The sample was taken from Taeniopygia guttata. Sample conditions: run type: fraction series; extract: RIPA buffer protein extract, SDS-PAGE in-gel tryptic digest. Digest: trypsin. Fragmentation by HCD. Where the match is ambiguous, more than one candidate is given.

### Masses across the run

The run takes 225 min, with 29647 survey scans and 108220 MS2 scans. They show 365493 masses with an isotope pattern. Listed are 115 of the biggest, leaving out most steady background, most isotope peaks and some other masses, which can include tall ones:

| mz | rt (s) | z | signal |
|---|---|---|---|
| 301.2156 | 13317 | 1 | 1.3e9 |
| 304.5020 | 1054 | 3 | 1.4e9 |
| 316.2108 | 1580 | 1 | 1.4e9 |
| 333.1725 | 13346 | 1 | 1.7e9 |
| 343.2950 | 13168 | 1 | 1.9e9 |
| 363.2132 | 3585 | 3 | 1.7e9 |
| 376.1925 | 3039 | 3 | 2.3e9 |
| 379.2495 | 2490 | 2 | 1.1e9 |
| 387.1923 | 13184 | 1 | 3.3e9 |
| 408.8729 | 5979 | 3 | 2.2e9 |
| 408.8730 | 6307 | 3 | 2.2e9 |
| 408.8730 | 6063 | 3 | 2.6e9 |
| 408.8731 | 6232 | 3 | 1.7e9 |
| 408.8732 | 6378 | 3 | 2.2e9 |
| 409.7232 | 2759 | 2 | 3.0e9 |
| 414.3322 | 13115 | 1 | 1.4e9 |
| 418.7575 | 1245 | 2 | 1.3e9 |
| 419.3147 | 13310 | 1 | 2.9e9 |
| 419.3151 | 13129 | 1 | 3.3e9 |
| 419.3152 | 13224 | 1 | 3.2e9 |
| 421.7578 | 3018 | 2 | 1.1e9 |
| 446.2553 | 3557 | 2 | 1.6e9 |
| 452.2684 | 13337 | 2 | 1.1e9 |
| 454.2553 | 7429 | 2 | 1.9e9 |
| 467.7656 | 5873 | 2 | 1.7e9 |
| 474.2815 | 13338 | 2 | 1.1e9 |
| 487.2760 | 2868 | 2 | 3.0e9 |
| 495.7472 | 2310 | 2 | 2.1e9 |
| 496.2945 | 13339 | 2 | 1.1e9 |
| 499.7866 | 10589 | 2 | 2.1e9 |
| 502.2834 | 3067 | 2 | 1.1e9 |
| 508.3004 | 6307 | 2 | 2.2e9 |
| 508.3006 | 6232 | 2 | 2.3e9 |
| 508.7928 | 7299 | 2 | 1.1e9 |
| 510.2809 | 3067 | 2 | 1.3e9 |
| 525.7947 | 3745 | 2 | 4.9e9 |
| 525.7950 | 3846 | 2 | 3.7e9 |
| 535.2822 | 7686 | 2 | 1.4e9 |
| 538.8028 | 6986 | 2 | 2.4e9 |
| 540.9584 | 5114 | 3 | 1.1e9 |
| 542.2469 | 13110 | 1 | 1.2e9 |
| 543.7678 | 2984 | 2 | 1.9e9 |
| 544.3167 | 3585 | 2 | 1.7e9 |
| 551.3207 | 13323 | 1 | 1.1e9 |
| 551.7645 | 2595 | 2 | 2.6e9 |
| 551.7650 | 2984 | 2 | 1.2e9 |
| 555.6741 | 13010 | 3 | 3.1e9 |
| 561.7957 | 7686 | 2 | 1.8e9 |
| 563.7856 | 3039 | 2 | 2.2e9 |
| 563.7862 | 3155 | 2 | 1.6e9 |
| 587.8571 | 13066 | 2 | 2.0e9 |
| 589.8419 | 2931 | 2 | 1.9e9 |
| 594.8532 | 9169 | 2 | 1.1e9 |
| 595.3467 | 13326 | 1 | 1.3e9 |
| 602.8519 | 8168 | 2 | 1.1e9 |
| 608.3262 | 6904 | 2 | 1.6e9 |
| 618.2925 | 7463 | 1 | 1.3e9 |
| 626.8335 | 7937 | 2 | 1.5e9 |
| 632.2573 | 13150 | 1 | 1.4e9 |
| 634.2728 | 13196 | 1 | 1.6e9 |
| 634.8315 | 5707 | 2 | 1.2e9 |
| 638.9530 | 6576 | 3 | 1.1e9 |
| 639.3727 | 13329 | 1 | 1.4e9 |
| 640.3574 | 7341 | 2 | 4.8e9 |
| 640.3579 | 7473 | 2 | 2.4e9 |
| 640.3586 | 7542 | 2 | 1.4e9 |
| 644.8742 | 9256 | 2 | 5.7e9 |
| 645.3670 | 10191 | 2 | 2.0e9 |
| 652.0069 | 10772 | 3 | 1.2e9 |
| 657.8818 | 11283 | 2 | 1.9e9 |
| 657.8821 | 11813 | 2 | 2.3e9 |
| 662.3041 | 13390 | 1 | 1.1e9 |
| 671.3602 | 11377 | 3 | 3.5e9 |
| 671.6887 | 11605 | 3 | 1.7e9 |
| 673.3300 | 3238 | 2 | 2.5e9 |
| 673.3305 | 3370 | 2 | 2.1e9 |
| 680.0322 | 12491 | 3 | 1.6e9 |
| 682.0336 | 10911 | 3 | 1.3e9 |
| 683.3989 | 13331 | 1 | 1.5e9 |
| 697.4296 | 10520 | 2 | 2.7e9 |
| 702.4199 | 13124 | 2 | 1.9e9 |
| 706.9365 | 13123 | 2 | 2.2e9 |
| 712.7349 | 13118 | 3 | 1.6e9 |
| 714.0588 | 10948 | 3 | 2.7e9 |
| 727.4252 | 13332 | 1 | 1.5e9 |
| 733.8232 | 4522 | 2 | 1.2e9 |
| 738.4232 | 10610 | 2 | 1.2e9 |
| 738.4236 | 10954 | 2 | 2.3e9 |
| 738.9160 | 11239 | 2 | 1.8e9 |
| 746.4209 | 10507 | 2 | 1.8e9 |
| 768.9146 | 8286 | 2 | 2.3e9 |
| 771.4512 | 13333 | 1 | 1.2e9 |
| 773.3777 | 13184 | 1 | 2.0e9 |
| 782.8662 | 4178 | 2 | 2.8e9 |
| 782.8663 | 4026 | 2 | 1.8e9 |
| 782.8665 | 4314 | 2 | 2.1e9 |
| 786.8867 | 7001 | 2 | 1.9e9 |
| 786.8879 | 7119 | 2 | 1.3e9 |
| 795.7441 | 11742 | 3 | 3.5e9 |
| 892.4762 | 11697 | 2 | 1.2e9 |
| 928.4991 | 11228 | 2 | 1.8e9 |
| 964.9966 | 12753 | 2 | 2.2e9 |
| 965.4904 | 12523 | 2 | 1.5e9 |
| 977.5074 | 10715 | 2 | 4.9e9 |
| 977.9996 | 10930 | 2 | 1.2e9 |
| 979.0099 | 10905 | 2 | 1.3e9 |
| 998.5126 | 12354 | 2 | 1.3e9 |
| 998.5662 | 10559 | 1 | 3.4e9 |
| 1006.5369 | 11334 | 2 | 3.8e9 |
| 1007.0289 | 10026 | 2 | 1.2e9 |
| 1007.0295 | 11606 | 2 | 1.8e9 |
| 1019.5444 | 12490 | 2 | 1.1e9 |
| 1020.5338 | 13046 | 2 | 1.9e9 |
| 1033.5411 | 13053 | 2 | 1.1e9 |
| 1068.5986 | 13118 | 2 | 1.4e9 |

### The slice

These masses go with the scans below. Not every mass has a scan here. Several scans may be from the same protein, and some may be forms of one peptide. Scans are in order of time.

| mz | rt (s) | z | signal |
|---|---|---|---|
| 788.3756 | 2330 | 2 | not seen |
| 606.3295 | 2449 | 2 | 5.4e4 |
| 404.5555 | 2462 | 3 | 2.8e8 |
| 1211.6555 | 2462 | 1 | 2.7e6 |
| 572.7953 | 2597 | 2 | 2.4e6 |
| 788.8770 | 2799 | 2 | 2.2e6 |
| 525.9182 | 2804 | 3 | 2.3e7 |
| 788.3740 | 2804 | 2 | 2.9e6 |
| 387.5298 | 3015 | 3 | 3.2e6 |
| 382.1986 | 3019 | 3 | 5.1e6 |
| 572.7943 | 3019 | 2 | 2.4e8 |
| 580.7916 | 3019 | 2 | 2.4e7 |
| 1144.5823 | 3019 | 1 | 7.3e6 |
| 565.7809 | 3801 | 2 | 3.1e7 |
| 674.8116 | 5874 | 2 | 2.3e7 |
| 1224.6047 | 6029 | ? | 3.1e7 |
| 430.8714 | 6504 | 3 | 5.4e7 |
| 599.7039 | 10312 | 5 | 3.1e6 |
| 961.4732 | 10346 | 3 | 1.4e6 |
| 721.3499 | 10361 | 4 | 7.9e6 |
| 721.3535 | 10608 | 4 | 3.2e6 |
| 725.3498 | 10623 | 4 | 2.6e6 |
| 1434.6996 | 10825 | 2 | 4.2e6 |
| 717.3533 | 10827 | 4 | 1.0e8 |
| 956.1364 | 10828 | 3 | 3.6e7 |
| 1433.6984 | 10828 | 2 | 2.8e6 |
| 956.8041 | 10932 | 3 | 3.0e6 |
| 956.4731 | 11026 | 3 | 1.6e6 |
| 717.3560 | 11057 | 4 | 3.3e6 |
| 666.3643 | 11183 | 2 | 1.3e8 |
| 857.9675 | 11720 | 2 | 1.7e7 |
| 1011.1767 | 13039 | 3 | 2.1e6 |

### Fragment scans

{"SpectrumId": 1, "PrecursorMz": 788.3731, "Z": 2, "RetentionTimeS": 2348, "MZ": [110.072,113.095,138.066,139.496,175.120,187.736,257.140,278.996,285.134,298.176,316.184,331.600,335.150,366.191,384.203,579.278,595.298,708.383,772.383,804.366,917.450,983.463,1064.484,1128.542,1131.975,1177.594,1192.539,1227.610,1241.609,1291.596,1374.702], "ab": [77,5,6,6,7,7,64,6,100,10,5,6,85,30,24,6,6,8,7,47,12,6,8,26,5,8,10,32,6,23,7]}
Rank 1: HFVQM(ox)LPEKDC(cam)R
Confidence: 0.99
Could also be: none
From: Destrin, actin depolymerizing factor (DSTN, B5G1W5)
Annotation: 175.120 = y1 | 335.150 = y2 | 804.366 = y6 | 917.450 = y7 | 1064.484 = y8 | 1192.539 = y9 | 1291.596 = y10 | 285.134 = b2 | 384.203 = b3 | 772.383 = b6 | 1241.609 = b10 | 1128.542 = y9-CH4SO | 1227.610 = y10-CH4SO | 366.191 = b3-H2O | 595.298 = b5-CH4SO | 708.383 = b6-CH4SO | 1177.594 = b10-CH4SO | 257.140 = a2 | 110.072 = immonium H

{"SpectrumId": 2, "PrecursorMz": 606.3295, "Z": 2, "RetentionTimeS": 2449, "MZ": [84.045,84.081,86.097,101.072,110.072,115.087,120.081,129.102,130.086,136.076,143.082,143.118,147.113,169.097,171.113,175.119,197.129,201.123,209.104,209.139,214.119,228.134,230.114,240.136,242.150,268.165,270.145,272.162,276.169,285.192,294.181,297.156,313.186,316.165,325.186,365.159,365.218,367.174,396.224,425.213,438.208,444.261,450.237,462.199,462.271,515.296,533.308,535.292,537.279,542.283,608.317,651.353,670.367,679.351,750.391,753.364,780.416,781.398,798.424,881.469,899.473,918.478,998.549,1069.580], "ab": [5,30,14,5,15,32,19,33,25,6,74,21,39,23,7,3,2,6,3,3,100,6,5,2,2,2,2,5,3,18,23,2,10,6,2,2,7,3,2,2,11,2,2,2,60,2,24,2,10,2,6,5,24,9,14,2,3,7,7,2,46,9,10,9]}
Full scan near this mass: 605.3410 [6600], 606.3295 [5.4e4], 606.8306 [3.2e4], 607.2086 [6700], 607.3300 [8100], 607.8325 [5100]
Rank 1: AAAVTQHAPAFK
Confidence: 0.99
Could also be: none
From: Thioredoxin-dependent peroxide reductase, mitochondrial (SFXN4, H0ZLJ2)
Annotation: 147.113 = y1 | 294.181 = y2 | 365.218 = y3 | 462.271 = y4 | 533.308 = y5 | 670.367 = y6 | 798.424 = y7 | 899.473 = y8 | 450.237 = y8++ | 998.549 = y9 | 1069.580 = y10 | 535.292 = y10++ | 143.082 = b2 | 214.119 = b3 | 313.186 = b4 | 679.351 = b7 | 750.391 = b8 | 918.478 = b10 | 129.102 = y1-H2O | 130.086 = y1-NH3 | 276.169 = y2-H2O | 444.261 = y4-H2O | 781.398 = y7-NH3 | 881.469 = y8-H2O | 396.224 = b5-H2O | 115.087 = a2 | 285.192 = a4 | 651.353 = a7 | 143.118 = int(AV-CO) | 169.097 = int(AP) | 171.113 = int(AV) | 201.123 = int(VT) | 209.104 = int(HA) | 230.114 = int(TQ) | 240.136 = int(APA) | 242.150 = int(AAV) | 272.162 = int(AVT) | 316.165 = int(PAF) | 367.174 = int(TQH) | 438.208 = int(TQHA) | 84.045 = immonium Q-NH3 | 84.081 = immonium K-NH3 | 101.072 = immonium Q | 110.072 = immonium H | 120.081 = immonium F

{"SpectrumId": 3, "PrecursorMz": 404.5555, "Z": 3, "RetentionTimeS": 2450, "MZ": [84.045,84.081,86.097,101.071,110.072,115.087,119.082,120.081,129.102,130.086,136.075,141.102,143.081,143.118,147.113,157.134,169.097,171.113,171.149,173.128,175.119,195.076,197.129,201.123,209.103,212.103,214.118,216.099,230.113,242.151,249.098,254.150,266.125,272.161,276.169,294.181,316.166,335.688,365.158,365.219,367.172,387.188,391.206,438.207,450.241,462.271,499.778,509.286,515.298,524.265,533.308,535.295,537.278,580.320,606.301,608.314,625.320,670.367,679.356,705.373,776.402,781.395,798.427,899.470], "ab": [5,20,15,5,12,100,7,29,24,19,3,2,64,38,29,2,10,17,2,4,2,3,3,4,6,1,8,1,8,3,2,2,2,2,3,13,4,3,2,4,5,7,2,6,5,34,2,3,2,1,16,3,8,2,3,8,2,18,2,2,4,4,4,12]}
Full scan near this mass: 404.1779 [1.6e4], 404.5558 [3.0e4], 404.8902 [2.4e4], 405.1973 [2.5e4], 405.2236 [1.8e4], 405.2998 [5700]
Same neutral mass as scan 2, in a different charge state and at about the same time. Recurring here: that scan's y3, y4, y5, y6, y7, y8, y8++ and y10++.
Rank 1: AAAVTQHAPAFK
Confidence: 0.99
Could also be: none
From: Thioredoxin-dependent peroxide reductase, mitochondrial (SFXN4, H0ZLJ2)
Annotation: 147.113 = y1 | 294.181 = y2 | 365.219 = y3 | 462.271 = y4 | 533.308 = y5 | 670.367 = y6 | 335.688 = y6++ | 798.427 = y7 | 899.470 = y8 | 450.241 = y8++ | 499.778 = y9++ | 535.295 = y10++ | 143.081 = b2 | 214.118 = b3 | 679.356 = b7 | 129.102 = y1-H2O | 130.086 = y1-NH3 | 276.169 = y2-H2O | 781.395 = y7-NH3 | 391.206 = y7-NH3++ | 115.087 = a2 | 141.102 = int(AP-CO) | 143.118 = int(AV-CO) | 169.097 = int(AP) | 171.113 = int(AV) | 173.128 = int(VT-CO) | 201.123 = int(VT) | 209.103 = int(HA) | 212.103 = int(TQ-H2O) | 230.113 = int(TQ) | 242.151 = int(AAV) | 254.150 = int(AVT-H2O) | 266.125 = int(QH) | 272.161 = int(AVT) | 316.166 = int(PAF) | 367.172 = int(TQH) | 438.207 = int(TQHA) | 84.045 = immonium Q-NH3 | 84.081 = immonium K-NH3 | 101.071 = immonium Q | 110.072 = immonium H | 120.081 = immonium F

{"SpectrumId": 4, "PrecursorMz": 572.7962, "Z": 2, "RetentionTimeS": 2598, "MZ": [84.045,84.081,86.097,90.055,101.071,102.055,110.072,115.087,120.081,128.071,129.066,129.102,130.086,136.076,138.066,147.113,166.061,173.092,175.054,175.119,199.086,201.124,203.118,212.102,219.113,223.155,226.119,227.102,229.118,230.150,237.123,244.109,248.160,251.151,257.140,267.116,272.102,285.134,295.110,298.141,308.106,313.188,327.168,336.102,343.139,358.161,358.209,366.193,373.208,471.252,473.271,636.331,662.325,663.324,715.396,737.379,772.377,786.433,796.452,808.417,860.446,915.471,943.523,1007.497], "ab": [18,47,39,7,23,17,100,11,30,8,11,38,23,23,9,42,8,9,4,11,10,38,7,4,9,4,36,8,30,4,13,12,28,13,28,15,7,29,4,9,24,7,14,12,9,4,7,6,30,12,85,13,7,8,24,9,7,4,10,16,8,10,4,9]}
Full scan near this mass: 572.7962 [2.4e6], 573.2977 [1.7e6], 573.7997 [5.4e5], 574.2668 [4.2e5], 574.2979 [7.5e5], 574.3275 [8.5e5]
Against scan 1, this peptide measures about 431.15 Da lighter. The peaks in common include that scan's b2 and b6. Shifted by that mass: scan 1's y6 to 373.208 (y3 here), y10 to 860.446 (y7 here).
Rank 1: HFVQM(ox)LPEK
Confidence: 0.90
Could also be: none
From: Destrin, actin depolymerizing factor (DSTN, B5G1W5)
Annotation: 147.113 = y1 | 373.208 = y3 | 860.446 = y7 | 285.134 = b2 | 772.377 = b6 | 129.102 = y1-H2O | 130.086 = y1-NH3 | 796.452 = y7-CH4SO | 943.523 = y8-CH4SO | 366.193 = b3-H2O | 257.140 = a2 | 84.045 = immonium E-H2O | 84.081 = immonium K-NH3 | 86.097 = immonium L/I | 101.071 = immonium Q | 102.055 = immonium E | 110.072 = immonium H | 120.081 = immonium F

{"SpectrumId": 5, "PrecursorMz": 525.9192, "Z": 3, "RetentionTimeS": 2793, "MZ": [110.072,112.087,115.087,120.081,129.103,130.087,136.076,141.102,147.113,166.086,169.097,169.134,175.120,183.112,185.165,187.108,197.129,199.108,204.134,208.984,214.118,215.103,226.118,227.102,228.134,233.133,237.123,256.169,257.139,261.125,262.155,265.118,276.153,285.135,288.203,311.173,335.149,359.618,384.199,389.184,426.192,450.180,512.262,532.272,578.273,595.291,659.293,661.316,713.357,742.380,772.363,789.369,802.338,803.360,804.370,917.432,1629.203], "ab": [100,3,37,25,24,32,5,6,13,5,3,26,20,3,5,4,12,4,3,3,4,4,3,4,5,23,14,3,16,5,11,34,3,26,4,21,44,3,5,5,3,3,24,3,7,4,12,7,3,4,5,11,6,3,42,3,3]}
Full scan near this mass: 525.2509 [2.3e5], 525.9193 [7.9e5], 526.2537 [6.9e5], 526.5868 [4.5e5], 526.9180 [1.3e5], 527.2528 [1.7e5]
The same neutral mass as scan 1, in a different charge state, but 7 min later. Recurring here: scan 1's b2, b3, y1, y2 and y6.
Rank 1: HFVQM(ox)LPEKDC(cam)R
Confidence: 0.99
Could also be: none
From: Destrin, actin depolymerizing factor (DSTN, B5G1W5)
Annotation: 175.120 = y1 | 335.149 = y2 | 450.180 = y3 | 578.273 = y4 | 804.370 = y6 | 285.135 = b2 | 384.199 = b3 | 512.262 = b4 | 659.293 = b5 | 257.139 = a2 | 199.108 = int(PE-CO) | 227.102 = int(PE) | 228.134 = int(VQ) | 110.072 = immonium H | 112.087 = immonium R-NH3 | 120.081 = immonium F
Probably co-isolated: M(ox)LQEDELR, charge 2, m/z 525.25; its peaks: 261.125 = b2 | 288.203 = y2 | 389.184 = b3 | 532.272 = y4 | 661.316 = y5 | 789.369 = y6

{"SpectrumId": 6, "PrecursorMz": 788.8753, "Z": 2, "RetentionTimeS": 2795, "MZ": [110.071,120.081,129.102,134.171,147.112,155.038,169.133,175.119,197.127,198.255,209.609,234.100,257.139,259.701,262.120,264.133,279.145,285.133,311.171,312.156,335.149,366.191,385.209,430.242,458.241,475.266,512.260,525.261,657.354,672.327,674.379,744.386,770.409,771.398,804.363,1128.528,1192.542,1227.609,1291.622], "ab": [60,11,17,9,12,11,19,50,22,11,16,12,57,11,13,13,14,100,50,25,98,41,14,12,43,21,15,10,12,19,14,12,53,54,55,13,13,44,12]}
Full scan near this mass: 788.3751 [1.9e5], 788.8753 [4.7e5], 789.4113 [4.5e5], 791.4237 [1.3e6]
Rank 1: HFVQM(ox)LPEKDC(cam)R selected as M+1
Confidence: 0.99
Could also be: none
From: Destrin, actin depolymerizing factor (DSTN, B5G1W5)
Annotation: 175.119 = y1 | 335.149 = y2 | 804.363 = y6 | 1192.542 = y9 | 1291.622 = y10 | 285.133 = b2 | 512.260 = b4 | 1227.609 = y10-CH4SO | 366.191 = b3-H2O | 257.139 = a2 | 110.071 = immonium H | 120.081 = immonium F

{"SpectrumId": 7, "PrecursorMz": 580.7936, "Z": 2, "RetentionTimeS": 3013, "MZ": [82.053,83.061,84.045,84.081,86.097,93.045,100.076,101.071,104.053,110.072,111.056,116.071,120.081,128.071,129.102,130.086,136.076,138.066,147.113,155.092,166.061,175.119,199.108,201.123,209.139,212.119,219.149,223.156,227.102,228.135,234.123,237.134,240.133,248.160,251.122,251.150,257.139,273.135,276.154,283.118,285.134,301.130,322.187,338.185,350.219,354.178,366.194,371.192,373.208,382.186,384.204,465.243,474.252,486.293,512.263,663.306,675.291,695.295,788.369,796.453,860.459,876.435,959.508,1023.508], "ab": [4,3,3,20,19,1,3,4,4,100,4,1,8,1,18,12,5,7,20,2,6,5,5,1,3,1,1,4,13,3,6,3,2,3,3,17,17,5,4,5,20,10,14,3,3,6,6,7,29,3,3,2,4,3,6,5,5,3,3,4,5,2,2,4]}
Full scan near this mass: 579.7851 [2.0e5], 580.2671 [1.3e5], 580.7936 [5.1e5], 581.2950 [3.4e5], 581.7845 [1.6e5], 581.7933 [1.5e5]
Against scan 4, the neutral mass is about 15.99 Da heavier. Shared peaks include scan 4's b2, y1 and y3. Shifted by that mass: scan 4's b6 to 788.369, y7 to 876.435.
Rank 1: HFVQM(diox)LPEK
Confidence: 0.90
Could also be: none
From: Destrin, actin depolymerizing factor (DSTN, B5G1W5)
Annotation: 147.113 = y1 | 276.154 = y2 | 373.208 = y3 | 486.293 = y4 | 876.435 = y7 | 1023.508 = y8 | 285.134 = b2 | 384.204 = b3 | 512.263 = b4 | 675.291 = b5 | 788.369 = b6 | 129.102 = y1-H2O | 130.086 = y1-NH3 | 366.194 = b3-H2O | 257.139 = a2 | 199.108 = int(PE-CO) | 227.102 = int(PE) | 228.135 = int(VQ) | 84.045 = immonium E-H2O | 84.081 = immonium K-NH3 | 86.097 = immonium L/I | 101.071 = immonium Q | 104.053 = immonium M | 110.072 = immonium H | 120.081 = immonium F

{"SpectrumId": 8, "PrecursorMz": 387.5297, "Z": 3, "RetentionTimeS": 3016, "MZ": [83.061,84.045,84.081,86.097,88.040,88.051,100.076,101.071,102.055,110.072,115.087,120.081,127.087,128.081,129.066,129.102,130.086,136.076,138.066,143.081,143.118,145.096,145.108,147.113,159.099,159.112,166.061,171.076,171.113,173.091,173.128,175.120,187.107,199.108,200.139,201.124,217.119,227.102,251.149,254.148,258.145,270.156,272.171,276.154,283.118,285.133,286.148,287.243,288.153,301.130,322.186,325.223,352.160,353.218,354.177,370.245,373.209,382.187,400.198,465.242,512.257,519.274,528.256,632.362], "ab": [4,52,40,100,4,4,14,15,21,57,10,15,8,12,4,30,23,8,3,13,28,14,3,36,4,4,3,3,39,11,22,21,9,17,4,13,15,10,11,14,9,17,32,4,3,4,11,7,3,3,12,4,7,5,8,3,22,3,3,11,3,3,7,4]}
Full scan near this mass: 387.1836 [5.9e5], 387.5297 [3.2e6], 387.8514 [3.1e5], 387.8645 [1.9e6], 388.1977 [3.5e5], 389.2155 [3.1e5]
Relative to scan 4, this peptide measures about 15.99 Da heavier. Shared peaks include that scan's y1 and y3. Moved by the same mass: that scan's b2 to 301.130.
Rank 1: H(ox)FVQM(ox)LPEK
Confidence: 0.60
Could also be: none
From: Destrin, actin depolymerizing factor (DSTN, B5G1W5), if the peptide is right
Annotation: 147.113 = y1 | 276.154 = y2 | 373.209 = y3 | 187.107 = y3++ | 301.130 = b2 | 400.198 = b3 | 528.256 = b4 | 129.102 = y1-H2O | 130.086 = y1-NH3 | 258.145 = y2-H2O | 283.118 = b2-H2O | 382.187 = b3-H2O | 84.045 = immonium E-H2O | 84.081 = immonium K-NH3 | 86.097 = immonium L/I | 101.071 = immonium Q | 102.055 = immonium E | 110.072 = immonium H | 120.081 = immonium F

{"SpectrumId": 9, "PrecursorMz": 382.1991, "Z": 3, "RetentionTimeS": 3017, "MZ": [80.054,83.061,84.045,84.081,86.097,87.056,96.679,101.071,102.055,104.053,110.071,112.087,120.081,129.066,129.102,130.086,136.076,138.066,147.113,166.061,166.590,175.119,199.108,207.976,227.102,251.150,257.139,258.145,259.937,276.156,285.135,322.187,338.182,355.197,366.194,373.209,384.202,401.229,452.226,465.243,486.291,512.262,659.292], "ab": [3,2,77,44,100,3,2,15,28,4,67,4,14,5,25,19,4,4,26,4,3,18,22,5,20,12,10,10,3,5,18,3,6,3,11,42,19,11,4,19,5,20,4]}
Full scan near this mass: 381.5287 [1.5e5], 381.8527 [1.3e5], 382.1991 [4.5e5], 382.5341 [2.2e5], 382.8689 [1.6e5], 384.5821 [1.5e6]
The same neutral mass as scan 4, at another charge, but 7 min later. The peaks in common include that scan's b2, y1 and y3.
Rank 1: HFVQM(ox)LPEK
Confidence: 0.99
Could also be: none
From: Destrin, actin depolymerizing factor (DSTN, B5G1W5)
Annotation: 147.113 = y1 | 276.156 = y2 | 373.209 = y3 | 486.291 = y4 | 285.135 = b2 | 384.202 = b3 | 512.262 = b4 | 659.292 = b5 | 129.102 = y1-H2O | 130.086 = y1-NH3 | 258.145 = y2-H2O | 355.197 = y3-H2O | 366.194 = b3-H2O | 257.139 = a2 | 199.108 = int(PE-CO) | 227.102 = int(PE) | 84.045 = immonium E-H2O | 84.081 = immonium K-NH3 | 86.097 = immonium L/I | 101.071 = immonium Q | 102.055 = immonium E | 104.053 = immonium M | 110.071 = immonium H | 120.081 = immonium F

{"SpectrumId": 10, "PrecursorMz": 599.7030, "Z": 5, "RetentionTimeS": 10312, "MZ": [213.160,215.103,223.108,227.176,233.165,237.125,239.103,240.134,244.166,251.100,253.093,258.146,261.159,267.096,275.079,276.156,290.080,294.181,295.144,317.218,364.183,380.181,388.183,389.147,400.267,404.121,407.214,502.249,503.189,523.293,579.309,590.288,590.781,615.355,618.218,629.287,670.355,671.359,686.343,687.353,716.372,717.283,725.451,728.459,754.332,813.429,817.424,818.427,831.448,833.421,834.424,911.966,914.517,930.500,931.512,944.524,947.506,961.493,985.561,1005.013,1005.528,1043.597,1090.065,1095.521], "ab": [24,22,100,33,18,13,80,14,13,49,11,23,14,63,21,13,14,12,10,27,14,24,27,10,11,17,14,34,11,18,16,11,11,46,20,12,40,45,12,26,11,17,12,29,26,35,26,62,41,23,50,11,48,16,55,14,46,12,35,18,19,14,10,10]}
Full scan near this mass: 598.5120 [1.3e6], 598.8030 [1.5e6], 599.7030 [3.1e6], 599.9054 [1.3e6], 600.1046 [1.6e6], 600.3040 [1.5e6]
Rank 1: DVNC(cam)EVVAVSVDSHFTHLAWINTPRK
Confidence: 0.90
Could also be: none
From: Thioredoxin-dependent peroxide reductase, mitochondrial (SFXN4, H0ZLJ2)
Annotation: 400.267 = y3 | 615.355 = y5 | 914.517 = y7 | 985.561 = y8 | 911.966 = y15++ | 961.493 = y16++ | 1005.013 = y17++ | 670.355 = y17+++ | 1090.065 = y19++ | 215.103 = b2 | 618.218 = b5 | 717.283 = b6

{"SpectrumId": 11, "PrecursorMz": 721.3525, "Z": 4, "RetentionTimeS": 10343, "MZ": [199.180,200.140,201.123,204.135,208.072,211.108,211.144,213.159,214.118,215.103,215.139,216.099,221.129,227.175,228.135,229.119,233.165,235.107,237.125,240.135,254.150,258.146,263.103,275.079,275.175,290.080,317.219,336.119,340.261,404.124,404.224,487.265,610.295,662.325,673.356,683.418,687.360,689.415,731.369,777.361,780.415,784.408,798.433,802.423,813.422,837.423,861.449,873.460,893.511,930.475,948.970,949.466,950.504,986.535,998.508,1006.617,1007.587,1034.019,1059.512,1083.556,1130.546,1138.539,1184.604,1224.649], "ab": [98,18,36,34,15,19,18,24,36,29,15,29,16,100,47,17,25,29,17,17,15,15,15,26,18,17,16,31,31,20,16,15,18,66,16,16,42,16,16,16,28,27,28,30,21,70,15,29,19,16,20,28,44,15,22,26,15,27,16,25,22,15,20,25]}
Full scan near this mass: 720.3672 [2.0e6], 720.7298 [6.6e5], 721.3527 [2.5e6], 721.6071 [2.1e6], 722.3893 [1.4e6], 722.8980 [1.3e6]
Rank 1: DVNC(cam)EVVAVSVDSHFTHLAW(ox)INTPR
Confidence: 0.40
Could also be: none
From: Thioredoxin-dependent peroxide reductase, mitochondrial (SFXN4, H0ZLJ2), if the peptide is right
Annotation: 487.265 = y4 | 802.423 = y6 | 873.460 = y7 | 986.535 = y8 | 1224.649 = y10 | 948.970 = y16++ | 998.508 = y17++ | 1034.019 = y18++ | 1083.556 = y19++ | 215.103 = b2 | 784.408 = y6-H2O | 949.466 = y16++ isotope

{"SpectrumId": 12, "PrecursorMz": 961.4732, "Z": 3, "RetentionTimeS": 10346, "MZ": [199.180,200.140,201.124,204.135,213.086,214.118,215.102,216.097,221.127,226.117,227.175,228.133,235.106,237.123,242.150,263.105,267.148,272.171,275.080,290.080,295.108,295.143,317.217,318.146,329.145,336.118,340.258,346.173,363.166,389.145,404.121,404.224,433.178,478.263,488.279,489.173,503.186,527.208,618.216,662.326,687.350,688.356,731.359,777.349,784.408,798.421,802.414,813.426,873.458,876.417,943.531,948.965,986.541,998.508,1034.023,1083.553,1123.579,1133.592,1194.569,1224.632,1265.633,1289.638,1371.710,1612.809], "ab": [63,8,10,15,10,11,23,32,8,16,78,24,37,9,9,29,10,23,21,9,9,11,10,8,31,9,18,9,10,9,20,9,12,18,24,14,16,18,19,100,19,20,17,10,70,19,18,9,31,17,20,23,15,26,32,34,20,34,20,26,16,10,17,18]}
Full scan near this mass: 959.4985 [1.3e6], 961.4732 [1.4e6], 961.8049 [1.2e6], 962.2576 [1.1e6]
Compared with scan 10, the neutral mass is about 112.08 Da lighter. Recurring here: that scan's b2 and b5. Moved by the same mass, divided by the ion's charge: scan 10's y17++ to 948.965 (y16++ here), y19++ to 1034.023 (y18++ here).
Rank 1: DVNC(cam)EVVAVSVDSHFTHLAW(ox)INTPR
Confidence: 0.70
Could also be: none
From: Thioredoxin-dependent peroxide reductase, mitochondrial (SFXN4, H0ZLJ2), if the peptide is right
Annotation: 272.171 = y2 | 802.414 = y6 | 873.458 = y7 | 986.541 = y8 | 1123.579 = y9 | 1224.632 = y10 | 1371.710 = y11 | 798.421 = y13++ | 948.965 = y16++ | 998.508 = y17++ | 1034.023 = y18++ | 1083.553 = y19++ | 215.102 = b2 | 329.145 = b3 | 489.173 = b4 | 618.216 = b5 | 784.408 = y6-H2O | 389.145 = int(C(cam)EV) | 404.121 = int(NC(cam)E)

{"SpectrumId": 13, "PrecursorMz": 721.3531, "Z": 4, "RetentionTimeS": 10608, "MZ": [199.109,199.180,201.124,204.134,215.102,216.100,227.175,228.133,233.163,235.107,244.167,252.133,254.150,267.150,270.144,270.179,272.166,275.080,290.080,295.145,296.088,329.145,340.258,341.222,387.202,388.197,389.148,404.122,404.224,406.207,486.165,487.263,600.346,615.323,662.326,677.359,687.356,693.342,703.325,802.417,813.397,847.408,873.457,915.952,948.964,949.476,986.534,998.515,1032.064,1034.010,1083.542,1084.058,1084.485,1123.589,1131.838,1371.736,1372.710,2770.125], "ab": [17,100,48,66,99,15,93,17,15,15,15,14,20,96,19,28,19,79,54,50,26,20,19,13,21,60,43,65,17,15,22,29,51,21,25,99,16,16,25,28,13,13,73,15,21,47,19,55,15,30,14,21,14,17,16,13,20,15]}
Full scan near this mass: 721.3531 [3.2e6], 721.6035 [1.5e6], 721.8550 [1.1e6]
Relative to scan 10, this peptide measures about 112.10 Da lighter. Shared peaks include that scan's b2. Moved by the same mass, divided by the ion's charge: that scan's y7 to 802.417 (y6 here), y8 to 873.457 (y7 here), y17++ to 948.964 (y16++ here), y19++ to 1034.010 (y18++ here).
Rank 1: DVNC(cam)EVVAVSVDSHFTHLAW(ox)INTPR
Confidence: 0.90
Could also be: none
From: Thioredoxin-dependent peroxide reductase, mitochondrial (SFXN4, H0ZLJ2)
Annotation: 487.263 = y4 | 600.346 = y5 | 802.417 = y6 | 873.457 = y7 | 986.534 = y8 | 1123.589 = y9 | 1371.736 = y11 | 948.964 = y16++ | 998.515 = y17++ | 1034.010 = y18++ | 1083.542 = y19++ | 215.102 = b2 | 329.145 = b3 | 677.359 = y11-H2O++ | 847.408 = y14-NH3++ | 270.179 = int(VVA) | 387.202 = int(LAW(ox)) | 389.148 = int(C(cam)EV) | 404.122 = int(NC(cam)E)

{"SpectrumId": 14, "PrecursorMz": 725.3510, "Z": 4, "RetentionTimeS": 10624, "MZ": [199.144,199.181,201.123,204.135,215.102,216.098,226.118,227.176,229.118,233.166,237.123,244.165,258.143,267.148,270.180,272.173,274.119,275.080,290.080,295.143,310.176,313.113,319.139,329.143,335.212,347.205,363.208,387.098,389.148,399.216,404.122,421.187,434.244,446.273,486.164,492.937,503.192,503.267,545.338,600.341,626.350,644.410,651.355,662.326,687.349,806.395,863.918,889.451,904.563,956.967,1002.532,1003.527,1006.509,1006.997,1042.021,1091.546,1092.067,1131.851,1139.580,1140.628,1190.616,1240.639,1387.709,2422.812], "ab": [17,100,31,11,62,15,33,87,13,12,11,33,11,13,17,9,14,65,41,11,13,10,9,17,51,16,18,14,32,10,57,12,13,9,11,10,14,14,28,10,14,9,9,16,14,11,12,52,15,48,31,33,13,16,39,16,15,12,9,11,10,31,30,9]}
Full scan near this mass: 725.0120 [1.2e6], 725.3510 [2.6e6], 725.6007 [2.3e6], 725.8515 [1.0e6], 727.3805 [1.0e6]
Against scan 13, the neutral mass is about 15.99 Da heavier. The peaks in common include that scan's b2, b3 and y5. Shifted by that mass, divided by the ion's charge: that scan's y7 to 889.451, y8 to 1002.532, y9 to 1139.580, y11 to 1387.709, y16++ to 956.967.
Rank 1: DVNC(cam)EVVAVSVDSHFTHLAW(diox)INTPR
Confidence: 0.85
Could also be: none
From: Thioredoxin-dependent peroxide reductase, mitochondrial (SFXN4, H0ZLJ2)
Annotation: 272.173 = y2 | 600.341 = y5 | 889.451 = y7 | 1002.532 = y8 | 1139.580 = y9 | 1240.639 = y10 | 1387.709 = y11 | 806.395 = y13++ | 863.918 = y14++ | 956.967 = y16++ | 1006.509 = y17++ | 1042.021 = y18++ | 1091.546 = y19++ | 215.102 = b2 | 329.143 = b3 | 258.143 = int(AVS) | 270.180 = int(VVA) | 389.148 = int(C(cam)EV) | 404.122 = int(NC(cam)E) | 503.192 = int(VNC(cam)E) | 1003.527 = y8 isotope

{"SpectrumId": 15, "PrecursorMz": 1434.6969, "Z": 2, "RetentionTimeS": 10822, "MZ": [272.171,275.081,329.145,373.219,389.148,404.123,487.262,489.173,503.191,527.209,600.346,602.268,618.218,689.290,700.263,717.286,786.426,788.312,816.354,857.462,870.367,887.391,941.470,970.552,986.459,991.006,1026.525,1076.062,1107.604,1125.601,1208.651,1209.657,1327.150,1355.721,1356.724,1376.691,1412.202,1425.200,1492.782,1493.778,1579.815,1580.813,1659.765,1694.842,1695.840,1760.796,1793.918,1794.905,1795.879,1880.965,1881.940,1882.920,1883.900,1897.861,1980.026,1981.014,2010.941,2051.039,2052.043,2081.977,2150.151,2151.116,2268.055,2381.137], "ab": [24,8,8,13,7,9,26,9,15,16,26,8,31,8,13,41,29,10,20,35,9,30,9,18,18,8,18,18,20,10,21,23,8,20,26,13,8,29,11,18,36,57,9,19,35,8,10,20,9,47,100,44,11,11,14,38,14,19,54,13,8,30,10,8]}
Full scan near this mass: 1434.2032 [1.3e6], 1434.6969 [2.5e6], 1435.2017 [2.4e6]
Rank 1: DVNC(cam)EVVAVSVDSHFTHLAWINTPR selected as M+2
Confidence: 0.99
Could also be: none
From: Thioredoxin-dependent peroxide reductase, mitochondrial (SFXN4, H0ZLJ2)
Annotation: 272.171 = y2 | 373.219 = y3 | 487.262 = y4 | 600.346 = y5 | 786.426 = y6 | 857.462 = y7 | 970.552 = y8 | 1107.604 = y9 | 1208.651 = y10 | 1355.721 = y11 | 1492.782 = y12 | 1579.815 = y13 | 1694.842 = y14 | 1793.918 = y15 | 2051.039 = y18 | 329.145 = b3 | 489.173 = b4 | 618.218 = b5 | 717.286 = b6 | 816.354 = b7 | 887.391 = b8 | 986.459 = b9 | 700.263 = b6-NH3 | 870.367 = b8-NH3 | 689.290 = a6 | 275.081 = int(NC(cam)) | 389.148 = int(C(cam)EV) | 404.123 = int(NC(cam)E) | 503.191 = int(VNC(cam)E) | 1209.657 = y10 isotope | 1356.724 = y11 isotope | 1493.778 = y12 isotope | 1580.813 = y13 isotope | 1695.840 = y14 isotope | 2052.043 = y18 isotope

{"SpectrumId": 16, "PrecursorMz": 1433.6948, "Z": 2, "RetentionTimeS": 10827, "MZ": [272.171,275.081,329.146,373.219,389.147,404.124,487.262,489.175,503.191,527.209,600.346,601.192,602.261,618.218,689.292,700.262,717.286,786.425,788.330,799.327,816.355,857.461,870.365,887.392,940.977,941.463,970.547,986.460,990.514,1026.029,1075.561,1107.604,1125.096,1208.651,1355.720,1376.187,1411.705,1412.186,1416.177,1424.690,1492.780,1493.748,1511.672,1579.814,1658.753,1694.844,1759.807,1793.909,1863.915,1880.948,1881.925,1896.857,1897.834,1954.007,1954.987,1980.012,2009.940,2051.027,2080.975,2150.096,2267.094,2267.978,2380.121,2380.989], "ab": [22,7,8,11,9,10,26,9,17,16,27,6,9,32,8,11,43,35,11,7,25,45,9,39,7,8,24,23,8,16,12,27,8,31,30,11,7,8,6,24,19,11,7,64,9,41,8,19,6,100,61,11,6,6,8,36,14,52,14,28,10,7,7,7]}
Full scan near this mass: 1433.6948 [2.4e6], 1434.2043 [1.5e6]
Against scan 13, this peptide measures about 16.01 Da lighter. The peaks in common include that scan's b3, y4 and y5. Moved by the same mass: that scan's y6 to 786.425, y7 to 857.461, y8 to 970.547, y9 to 1107.604, y11 to 1355.720.
Rank 1: DVNC(cam)EVVAVSVDSHFTHLAWINTPR
Confidence: 0.99
Could also be: none
From: Thioredoxin-dependent peroxide reductase, mitochondrial (SFXN4, H0ZLJ2)
Annotation: 272.171 = y2 | 373.219 = y3 | 487.262 = y4 | 600.346 = y5 | 786.425 = y6 | 857.461 = y7 | 970.547 = y8 | 1107.604 = y9 | 1208.651 = y10 | 1355.720 = y11 | 1492.780 = y12 | 1579.814 = y13 | 1694.844 = y14 | 1793.909 = y15 | 1880.948 = y16 | 940.977 = y16++ | 1980.012 = y17 | 990.514 = y17++ | 1026.029 = y18++ | 2150.096 = y19 | 1075.561 = y19++ | 1125.096 = y20++ | 1376.187 = y24++ | 329.146 = b3 | 489.175 = b4 | 618.218 = b5 | 717.286 = b6 | 816.355 = b7 | 887.392 = b8 | 986.460 = b9 | 1511.672 = b14 | 1658.753 = b15 | 1759.807 = b16 | 1896.857 = b17 | 2009.940 = b18 | 2080.975 = b19 | 2380.121 = b21 | 1863.915 = y16-NH3 | 601.192 = b5-NH3 | 700.262 = b6-NH3 | 799.327 = b7-NH3 | 870.365 = b8-NH3 | 689.292 = a6 | 1424.690 = p-H2O++ | 275.081 = int(NC(cam)) | 389.147 = int(C(cam)EV) | 404.124 = int(NC(cam)E) | 503.191 = int(VNC(cam)E)

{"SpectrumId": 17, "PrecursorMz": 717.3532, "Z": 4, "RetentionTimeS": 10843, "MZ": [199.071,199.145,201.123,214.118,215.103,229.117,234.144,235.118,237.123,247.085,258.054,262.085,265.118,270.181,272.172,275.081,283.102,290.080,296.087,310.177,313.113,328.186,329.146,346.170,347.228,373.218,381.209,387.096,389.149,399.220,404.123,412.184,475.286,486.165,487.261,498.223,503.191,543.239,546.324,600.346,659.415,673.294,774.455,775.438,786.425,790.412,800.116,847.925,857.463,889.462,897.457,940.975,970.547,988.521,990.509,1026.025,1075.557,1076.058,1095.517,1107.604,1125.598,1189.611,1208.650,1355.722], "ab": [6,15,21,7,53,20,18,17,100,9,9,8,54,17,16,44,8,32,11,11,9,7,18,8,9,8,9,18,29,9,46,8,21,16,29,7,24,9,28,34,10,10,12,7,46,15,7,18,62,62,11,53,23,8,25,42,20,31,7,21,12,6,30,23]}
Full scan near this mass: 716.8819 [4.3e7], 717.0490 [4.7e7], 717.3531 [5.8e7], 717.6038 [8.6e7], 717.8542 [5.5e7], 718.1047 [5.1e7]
Same neutral mass as scan 16, at another charge and at about the same time. The peaks in common include that scan's y8, y9, y10, y11, y16++, y17++, y18++ and y19++.
Rank 1: DVNC(cam)EVVAVSVDSHFTHLAWINTPR
Confidence: 0.99
Could also be: none
From: Thioredoxin-dependent peroxide reductase, mitochondrial (SFXN4, H0ZLJ2)
Annotation: 272.172 = y2 | 373.218 = y3 | 487.261 = y4 | 600.346 = y5 | 786.425 = y6 | 857.463 = y7 | 970.547 = y8 | 1107.604 = y9 | 1208.650 = y10 | 1355.722 = y11 | 790.412 = y13++ | 847.925 = y14++ | 897.457 = y15++ | 940.975 = y16++ | 990.509 = y17++ | 1026.025 = y18++ | 1075.557 = y19++ | 1189.611 = y21++ | 215.103 = b2 | 329.146 = b3 | 199.145 = int(VV) | 201.123 = int(EV-CO) | 214.118 = int(VN) | 229.117 = int(EV) | 247.085 = int(NC(cam)-CO) | 262.085 = int(C(cam)E-CO) | 270.181 = int(VVA) | 275.081 = int(NC(cam)) | 290.080 = int(C(cam)E) | 310.177 = int(EVV-H2O) | 328.186 = int(EVV) | 389.149 = int(C(cam)EV) | 399.220 = int(EVVA) | 404.123 = int(NC(cam)E) | 503.191 = int(VNC(cam)E) | 1076.058 = y19++ isotope

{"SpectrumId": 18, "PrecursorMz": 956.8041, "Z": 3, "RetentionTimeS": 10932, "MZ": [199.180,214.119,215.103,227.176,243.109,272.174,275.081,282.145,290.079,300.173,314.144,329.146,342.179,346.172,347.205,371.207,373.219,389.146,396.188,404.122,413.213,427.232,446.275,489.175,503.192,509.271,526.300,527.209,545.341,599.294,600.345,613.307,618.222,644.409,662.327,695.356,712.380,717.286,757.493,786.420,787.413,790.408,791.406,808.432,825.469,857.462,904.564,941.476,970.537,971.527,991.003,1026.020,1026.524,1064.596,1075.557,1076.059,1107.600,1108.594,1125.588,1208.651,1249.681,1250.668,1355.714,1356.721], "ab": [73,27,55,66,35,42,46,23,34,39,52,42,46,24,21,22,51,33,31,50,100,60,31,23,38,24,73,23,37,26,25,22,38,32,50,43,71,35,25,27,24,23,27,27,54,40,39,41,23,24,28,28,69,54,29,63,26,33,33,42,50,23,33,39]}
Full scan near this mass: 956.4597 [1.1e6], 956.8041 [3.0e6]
Rank 1: DVNC(cam)EVVAVSVDSHFTHLAWINTPR selected as M+2
Confidence: 0.99
Could also be: none
From: Thioredoxin-dependent peroxide reductase, mitochondrial (SFXN4, H0ZLJ2)
Annotation: 272.174 = y2 | 373.219 = y3 | 600.345 = y5 | 786.420 = y6 | 857.462 = y7 | 970.537 = y8 | 1107.600 = y9 | 1208.651 = y10 | 1355.714 = y11 | 790.408 = y13++ | 1026.020 = y18++ | 1075.557 = y19++ | 215.103 = b2 | 329.146 = b3 | 489.175 = b4 | 618.222 = b5 | 717.286 = b6 | 371.207 = int(LAW) | 389.146 = int(C(cam)EV) | 404.122 = int(NC(cam)E) | 503.192 = int(VNC(cam)E) | 1026.524 = y18++ isotope | 1076.059 = y19++ isotope | 1108.594 = y9 isotope | 1356.721 = y11 isotope

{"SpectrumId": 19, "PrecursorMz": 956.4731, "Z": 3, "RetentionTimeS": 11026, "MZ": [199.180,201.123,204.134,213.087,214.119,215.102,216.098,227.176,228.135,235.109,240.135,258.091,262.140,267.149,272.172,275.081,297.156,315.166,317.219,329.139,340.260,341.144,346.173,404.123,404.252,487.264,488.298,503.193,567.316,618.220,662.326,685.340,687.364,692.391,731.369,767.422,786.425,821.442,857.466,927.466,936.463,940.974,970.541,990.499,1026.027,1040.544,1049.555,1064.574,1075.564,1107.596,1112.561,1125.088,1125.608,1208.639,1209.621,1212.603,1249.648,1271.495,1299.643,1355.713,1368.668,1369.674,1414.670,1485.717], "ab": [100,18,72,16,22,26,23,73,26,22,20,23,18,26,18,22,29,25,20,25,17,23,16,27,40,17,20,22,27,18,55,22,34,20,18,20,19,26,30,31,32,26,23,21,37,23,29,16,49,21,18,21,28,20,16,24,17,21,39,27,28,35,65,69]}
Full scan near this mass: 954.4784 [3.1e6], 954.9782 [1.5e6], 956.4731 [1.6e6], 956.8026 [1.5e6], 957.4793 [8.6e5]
Rank 1: DVNC(cam)EVVAVSVDSHFTHLAWINTPR selected as M+1
Confidence: 0.99
Could also be: none
From: Thioredoxin-dependent peroxide reductase, mitochondrial (SFXN4, H0ZLJ2)
Annotation: 272.172 = y2 | 487.264 = y4 | 786.425 = y6 | 857.466 = y7 | 970.541 = y8 | 1107.596 = y9 | 1208.639 = y10 | 1355.713 = y11 | 940.974 = y16++ | 990.499 = y17++ | 1026.027 = y18++ | 1075.564 = y19++ | 1125.088 = y20++ | 215.102 = b2 | 329.139 = b3 | 618.220 = b5 | 404.123 = int(NC(cam)E) | 503.193 = int(VNC(cam)E)

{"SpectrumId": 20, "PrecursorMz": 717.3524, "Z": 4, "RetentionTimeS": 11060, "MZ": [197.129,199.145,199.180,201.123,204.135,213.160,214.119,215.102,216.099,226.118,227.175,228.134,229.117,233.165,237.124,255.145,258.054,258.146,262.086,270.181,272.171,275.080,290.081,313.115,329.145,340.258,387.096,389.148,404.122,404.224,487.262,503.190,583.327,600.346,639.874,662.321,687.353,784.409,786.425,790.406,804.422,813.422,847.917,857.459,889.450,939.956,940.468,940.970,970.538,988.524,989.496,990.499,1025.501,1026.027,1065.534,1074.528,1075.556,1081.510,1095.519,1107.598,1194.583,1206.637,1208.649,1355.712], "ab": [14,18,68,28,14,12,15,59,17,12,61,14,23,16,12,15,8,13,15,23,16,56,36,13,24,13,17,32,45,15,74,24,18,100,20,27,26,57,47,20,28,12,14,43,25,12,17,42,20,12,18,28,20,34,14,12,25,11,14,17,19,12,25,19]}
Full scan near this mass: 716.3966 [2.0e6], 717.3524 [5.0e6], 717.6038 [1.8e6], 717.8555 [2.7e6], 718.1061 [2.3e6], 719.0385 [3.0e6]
The same precursor as scan 17, but 4 min later. Recurring here: scan 17's y10, y11, y13++, y14++, y16++, y17++, y18++ and y19++.
Rank 1: DVNC(cam)EVVAVSVDSHFTHLAWINTPR
Confidence: 0.99
Could also be: none
From: Thioredoxin-dependent peroxide reductase, mitochondrial (SFXN4, H0ZLJ2)
Annotation: 272.171 = y2 | 487.262 = y4 | 600.346 = y5 | 786.425 = y6 | 857.459 = y7 | 970.538 = y8 | 1107.598 = y9 | 1208.649 = y10 | 1355.712 = y11 | 790.406 = y13++ | 847.917 = y14++ | 940.970 = y16++ | 990.499 = y17++ | 1026.027 = y18++ | 1075.556 = y19++ | 215.102 = b2 | 329.145 = b3 | 255.145 = y2-NH3 | 583.327 = y5-NH3 | 258.146 = int(AVS) | 270.181 = int(VVA) | 389.148 = int(C(cam)EV) | 404.122 = int(NC(cam)E) | 503.190 = int(VNC(cam)E)

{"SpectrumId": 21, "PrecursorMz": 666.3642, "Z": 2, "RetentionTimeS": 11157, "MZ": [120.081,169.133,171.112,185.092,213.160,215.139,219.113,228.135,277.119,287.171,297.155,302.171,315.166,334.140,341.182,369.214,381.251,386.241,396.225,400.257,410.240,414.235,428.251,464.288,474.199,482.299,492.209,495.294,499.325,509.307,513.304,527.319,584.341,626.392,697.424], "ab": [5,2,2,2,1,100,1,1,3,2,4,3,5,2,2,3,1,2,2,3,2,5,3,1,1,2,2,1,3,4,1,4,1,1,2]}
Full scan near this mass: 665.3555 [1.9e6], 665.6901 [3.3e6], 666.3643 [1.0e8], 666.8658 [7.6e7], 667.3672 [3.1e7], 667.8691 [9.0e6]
Rank 1: LGGSLVVAFEGSPV
Confidence: 0.99
Could also be: none
From: Destrin, actin depolymerizing factor (DSTN, B5G1W5)
Annotation: 215.139 = y2 | 302.171 = y3 | 171.112 = b2 | 228.135 = b3 | 315.166 = b4 | 428.251 = b5 | 527.319 = b6 | 626.392 = b7 | 697.424 = b8 | 341.182 = y4-H2O | 297.155 = b4-H2O | 410.240 = b5-H2O | 509.307 = b6-H2O | 287.171 = a4 | 400.257 = a5 | 499.325 = a6 | 185.092 = int(SP) | 213.160 = int(LV) | 219.113 = int(AF) | 277.119 = int(FE) | 334.140 = int(FEG) | 120.081 = immonium F

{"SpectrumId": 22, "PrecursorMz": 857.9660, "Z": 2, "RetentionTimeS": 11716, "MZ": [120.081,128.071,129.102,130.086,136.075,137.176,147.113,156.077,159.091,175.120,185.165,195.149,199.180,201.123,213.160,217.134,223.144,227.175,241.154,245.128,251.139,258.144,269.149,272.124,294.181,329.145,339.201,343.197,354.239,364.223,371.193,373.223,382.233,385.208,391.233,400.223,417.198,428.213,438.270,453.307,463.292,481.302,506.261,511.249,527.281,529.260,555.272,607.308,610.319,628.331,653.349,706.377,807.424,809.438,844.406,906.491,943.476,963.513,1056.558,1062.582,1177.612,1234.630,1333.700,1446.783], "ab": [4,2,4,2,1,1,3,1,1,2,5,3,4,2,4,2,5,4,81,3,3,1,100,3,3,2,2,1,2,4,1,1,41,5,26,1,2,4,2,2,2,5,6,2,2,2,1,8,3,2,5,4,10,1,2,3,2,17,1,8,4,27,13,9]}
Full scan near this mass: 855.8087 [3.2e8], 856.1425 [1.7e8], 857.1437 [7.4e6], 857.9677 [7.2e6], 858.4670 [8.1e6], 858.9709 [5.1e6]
Rank 1: (+26)-EILVGDVGVTVTDPFK
Confidence: 0.90
Could also be: none
From: Destrin, actin depolymerizing factor (DSTN, B5G1W5)
Annotation: 147.113 = y1 | 294.181 = y2 | 391.233 = y3 | 506.261 = y4 | 607.308 = y5 | 706.377 = y6 | 807.424 = y7 | 906.491 = y8 | 963.513 = y9 | 1062.582 = y10 | 1177.612 = y11 | 1234.630 = y12 | 1333.700 = y13 | 1446.783 = y14 | 269.149 = b2 | 382.233 = b3 | 481.302 = b4 | 653.349 = b6 | 809.438 = b8 | 129.102 = y1-H2O | 130.086 = y1-NH3 | 373.223 = y3-H2O | 251.139 = b2-H2O | 364.223 = b3-H2O | 463.292 = b4-H2O | 128.071 = a1 | 241.154 = a2 | 354.239 = a3 | 453.307 = a4 | 185.165 = int(LV-CO) | 199.180 = int(IL-CO) | 201.123 = int(VT) | 213.160 = int(LV) | 217.134 = int(PF-CO) | 227.175 = int(IL) | 245.128 = int(PF) | 258.144 = int(GVT) | 272.124 = int(VGD) | 329.145 = int(GDVG) | 371.193 = int(VGDV) | 385.208 = int(LVGD) | 417.198 = int(TVTD) | 120.081 = immonium F

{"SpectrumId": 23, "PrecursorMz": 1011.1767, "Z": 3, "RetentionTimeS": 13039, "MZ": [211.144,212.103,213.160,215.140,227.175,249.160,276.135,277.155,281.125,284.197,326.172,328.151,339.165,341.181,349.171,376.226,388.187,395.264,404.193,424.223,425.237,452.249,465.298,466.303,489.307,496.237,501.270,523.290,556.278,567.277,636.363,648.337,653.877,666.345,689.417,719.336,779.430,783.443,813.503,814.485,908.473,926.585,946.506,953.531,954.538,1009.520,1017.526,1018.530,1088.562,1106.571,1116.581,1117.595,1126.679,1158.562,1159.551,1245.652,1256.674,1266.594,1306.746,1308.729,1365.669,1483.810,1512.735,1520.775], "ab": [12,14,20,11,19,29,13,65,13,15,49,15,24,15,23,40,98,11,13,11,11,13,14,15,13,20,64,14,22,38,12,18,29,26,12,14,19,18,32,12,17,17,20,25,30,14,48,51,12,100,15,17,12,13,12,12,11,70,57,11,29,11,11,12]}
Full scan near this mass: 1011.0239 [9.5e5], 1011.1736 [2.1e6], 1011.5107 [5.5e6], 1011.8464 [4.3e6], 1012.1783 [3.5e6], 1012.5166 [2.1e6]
Rank 1: YLVLFFYPLDFTFVC(cam)PTEIVAFSN(deam)K
Confidence: 0.98
Could also be: none
From: Thioredoxin-dependent peroxide reductase, mitochondrial (SFXN4, H0ZLJ2)
Annotation: 349.171 = y3 | 496.237 = y4 | 567.277 = y5 | 666.345 = y6 | 779.430 = y7 | 908.473 = y8 | 1009.520 = y9 | 1106.571 = y10 | 1266.594 = y11 | 1365.669 = y12 | 1512.735 = y13 | 277.155 = b2 | 376.226 = b3 | 489.307 = b4 | 783.443 = b6 | 946.506 = b7 | 648.337 = y6-H2O | 1088.562 = y10-H2O | 249.160 = a2 | 284.197 = int(IVA) | 326.172 = int(PLD) | 328.151 = int(PTE)

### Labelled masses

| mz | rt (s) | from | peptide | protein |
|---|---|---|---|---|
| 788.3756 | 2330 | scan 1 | HFVQM(ox)LPEKDC(cam)R | DSTN |
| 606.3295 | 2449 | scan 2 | AAAVTQHAPAFK | SFXN4 |
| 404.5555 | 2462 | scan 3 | AAAVTQHAPAFK | SFXN4 |
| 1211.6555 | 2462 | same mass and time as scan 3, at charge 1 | AAAVTQHAPAFK | SFXN4 |
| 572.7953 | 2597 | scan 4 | HFVQM(ox)LPEK | DSTN |
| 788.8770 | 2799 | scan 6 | HFVQM(ox)LPEKDC(cam)R selected as M+1 | DSTN |
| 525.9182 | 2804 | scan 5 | HFVQM(ox)LPEKDC(cam)R | DSTN |
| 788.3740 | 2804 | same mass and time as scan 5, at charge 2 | HFVQM(ox)LPEKDC(cam)R | DSTN |
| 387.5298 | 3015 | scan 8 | H(ox)FVQM(ox)LPEK (uncertain) | DSTN, if the peptide is right |
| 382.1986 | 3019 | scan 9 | HFVQM(ox)LPEK | DSTN |
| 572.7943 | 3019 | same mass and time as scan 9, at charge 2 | HFVQM(ox)LPEK | DSTN |
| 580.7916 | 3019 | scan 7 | HFVQM(diox)LPEK | DSTN |
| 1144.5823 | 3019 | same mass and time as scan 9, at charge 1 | HFVQM(ox)LPEK | DSTN |
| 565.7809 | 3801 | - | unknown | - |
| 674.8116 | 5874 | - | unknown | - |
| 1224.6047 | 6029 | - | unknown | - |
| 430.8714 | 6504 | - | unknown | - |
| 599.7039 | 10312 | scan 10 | DVNC(cam)EVVAVSVDSHFTHLAWINTPRK | SFXN4 |
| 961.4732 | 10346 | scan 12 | DVNC(cam)EVVAVSVDSHFTHLAW(ox)INTPR (uncertain) | SFXN4, if the peptide is right |
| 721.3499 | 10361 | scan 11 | DVNC(cam)EVVAVSVDSHFTHLAW(ox)INTPR (only a guess) | SFXN4, if the peptide is right |
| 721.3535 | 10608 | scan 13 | DVNC(cam)EVVAVSVDSHFTHLAW(ox)INTPR | SFXN4 |
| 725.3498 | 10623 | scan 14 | DVNC(cam)EVVAVSVDSHFTHLAW(diox)INTPR | SFXN4 |
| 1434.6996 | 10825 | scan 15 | DVNC(cam)EVVAVSVDSHFTHLAWINTPR selected as M+2 | SFXN4 |
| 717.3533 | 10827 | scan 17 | DVNC(cam)EVVAVSVDSHFTHLAWINTPR | SFXN4 |
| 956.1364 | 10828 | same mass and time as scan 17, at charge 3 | DVNC(cam)EVVAVSVDSHFTHLAWINTPR | SFXN4 |
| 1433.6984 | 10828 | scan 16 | DVNC(cam)EVVAVSVDSHFTHLAWINTPR | SFXN4 |
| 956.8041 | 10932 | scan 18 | DVNC(cam)EVVAVSVDSHFTHLAWINTPR selected as M+2 | SFXN4 |
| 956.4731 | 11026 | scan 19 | DVNC(cam)EVVAVSVDSHFTHLAWINTPR selected as M+1 | SFXN4 |
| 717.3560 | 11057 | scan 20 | DVNC(cam)EVVAVSVDSHFTHLAWINTPR | SFXN4 |
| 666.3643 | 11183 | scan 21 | LGGSLVVAFEGSPV | DSTN |
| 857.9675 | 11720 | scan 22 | (+26)-EILVGDVGVTVTDPFK | DSTN |
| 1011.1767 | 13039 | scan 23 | YLVLFFYPLDFTFVC(cam)PTEIVAFSN(deam)K | SFXN4 |

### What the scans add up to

- Scans 1, 4, 5, 6, 7, 9, 21 and 22: 4 peptides of Destrin, actin depolymerizing factor (DSTN, B5G1W5). These scans cover residues 54-81 and 152-165 of its 165 residues. Scan 8 may belong here too.
- Scans 2, 3, 10, 13, 14, 15, 16, 17, 18, 19, 20 and 23: 4 peptides of Thioredoxin-dependent peroxide reductase, mitochondrial (SFXN4, H0ZLJ2). These scans cover residues 43-54, 75-99 and 105-130 of its 237 residues. Scans 11 and 12 may belong here too.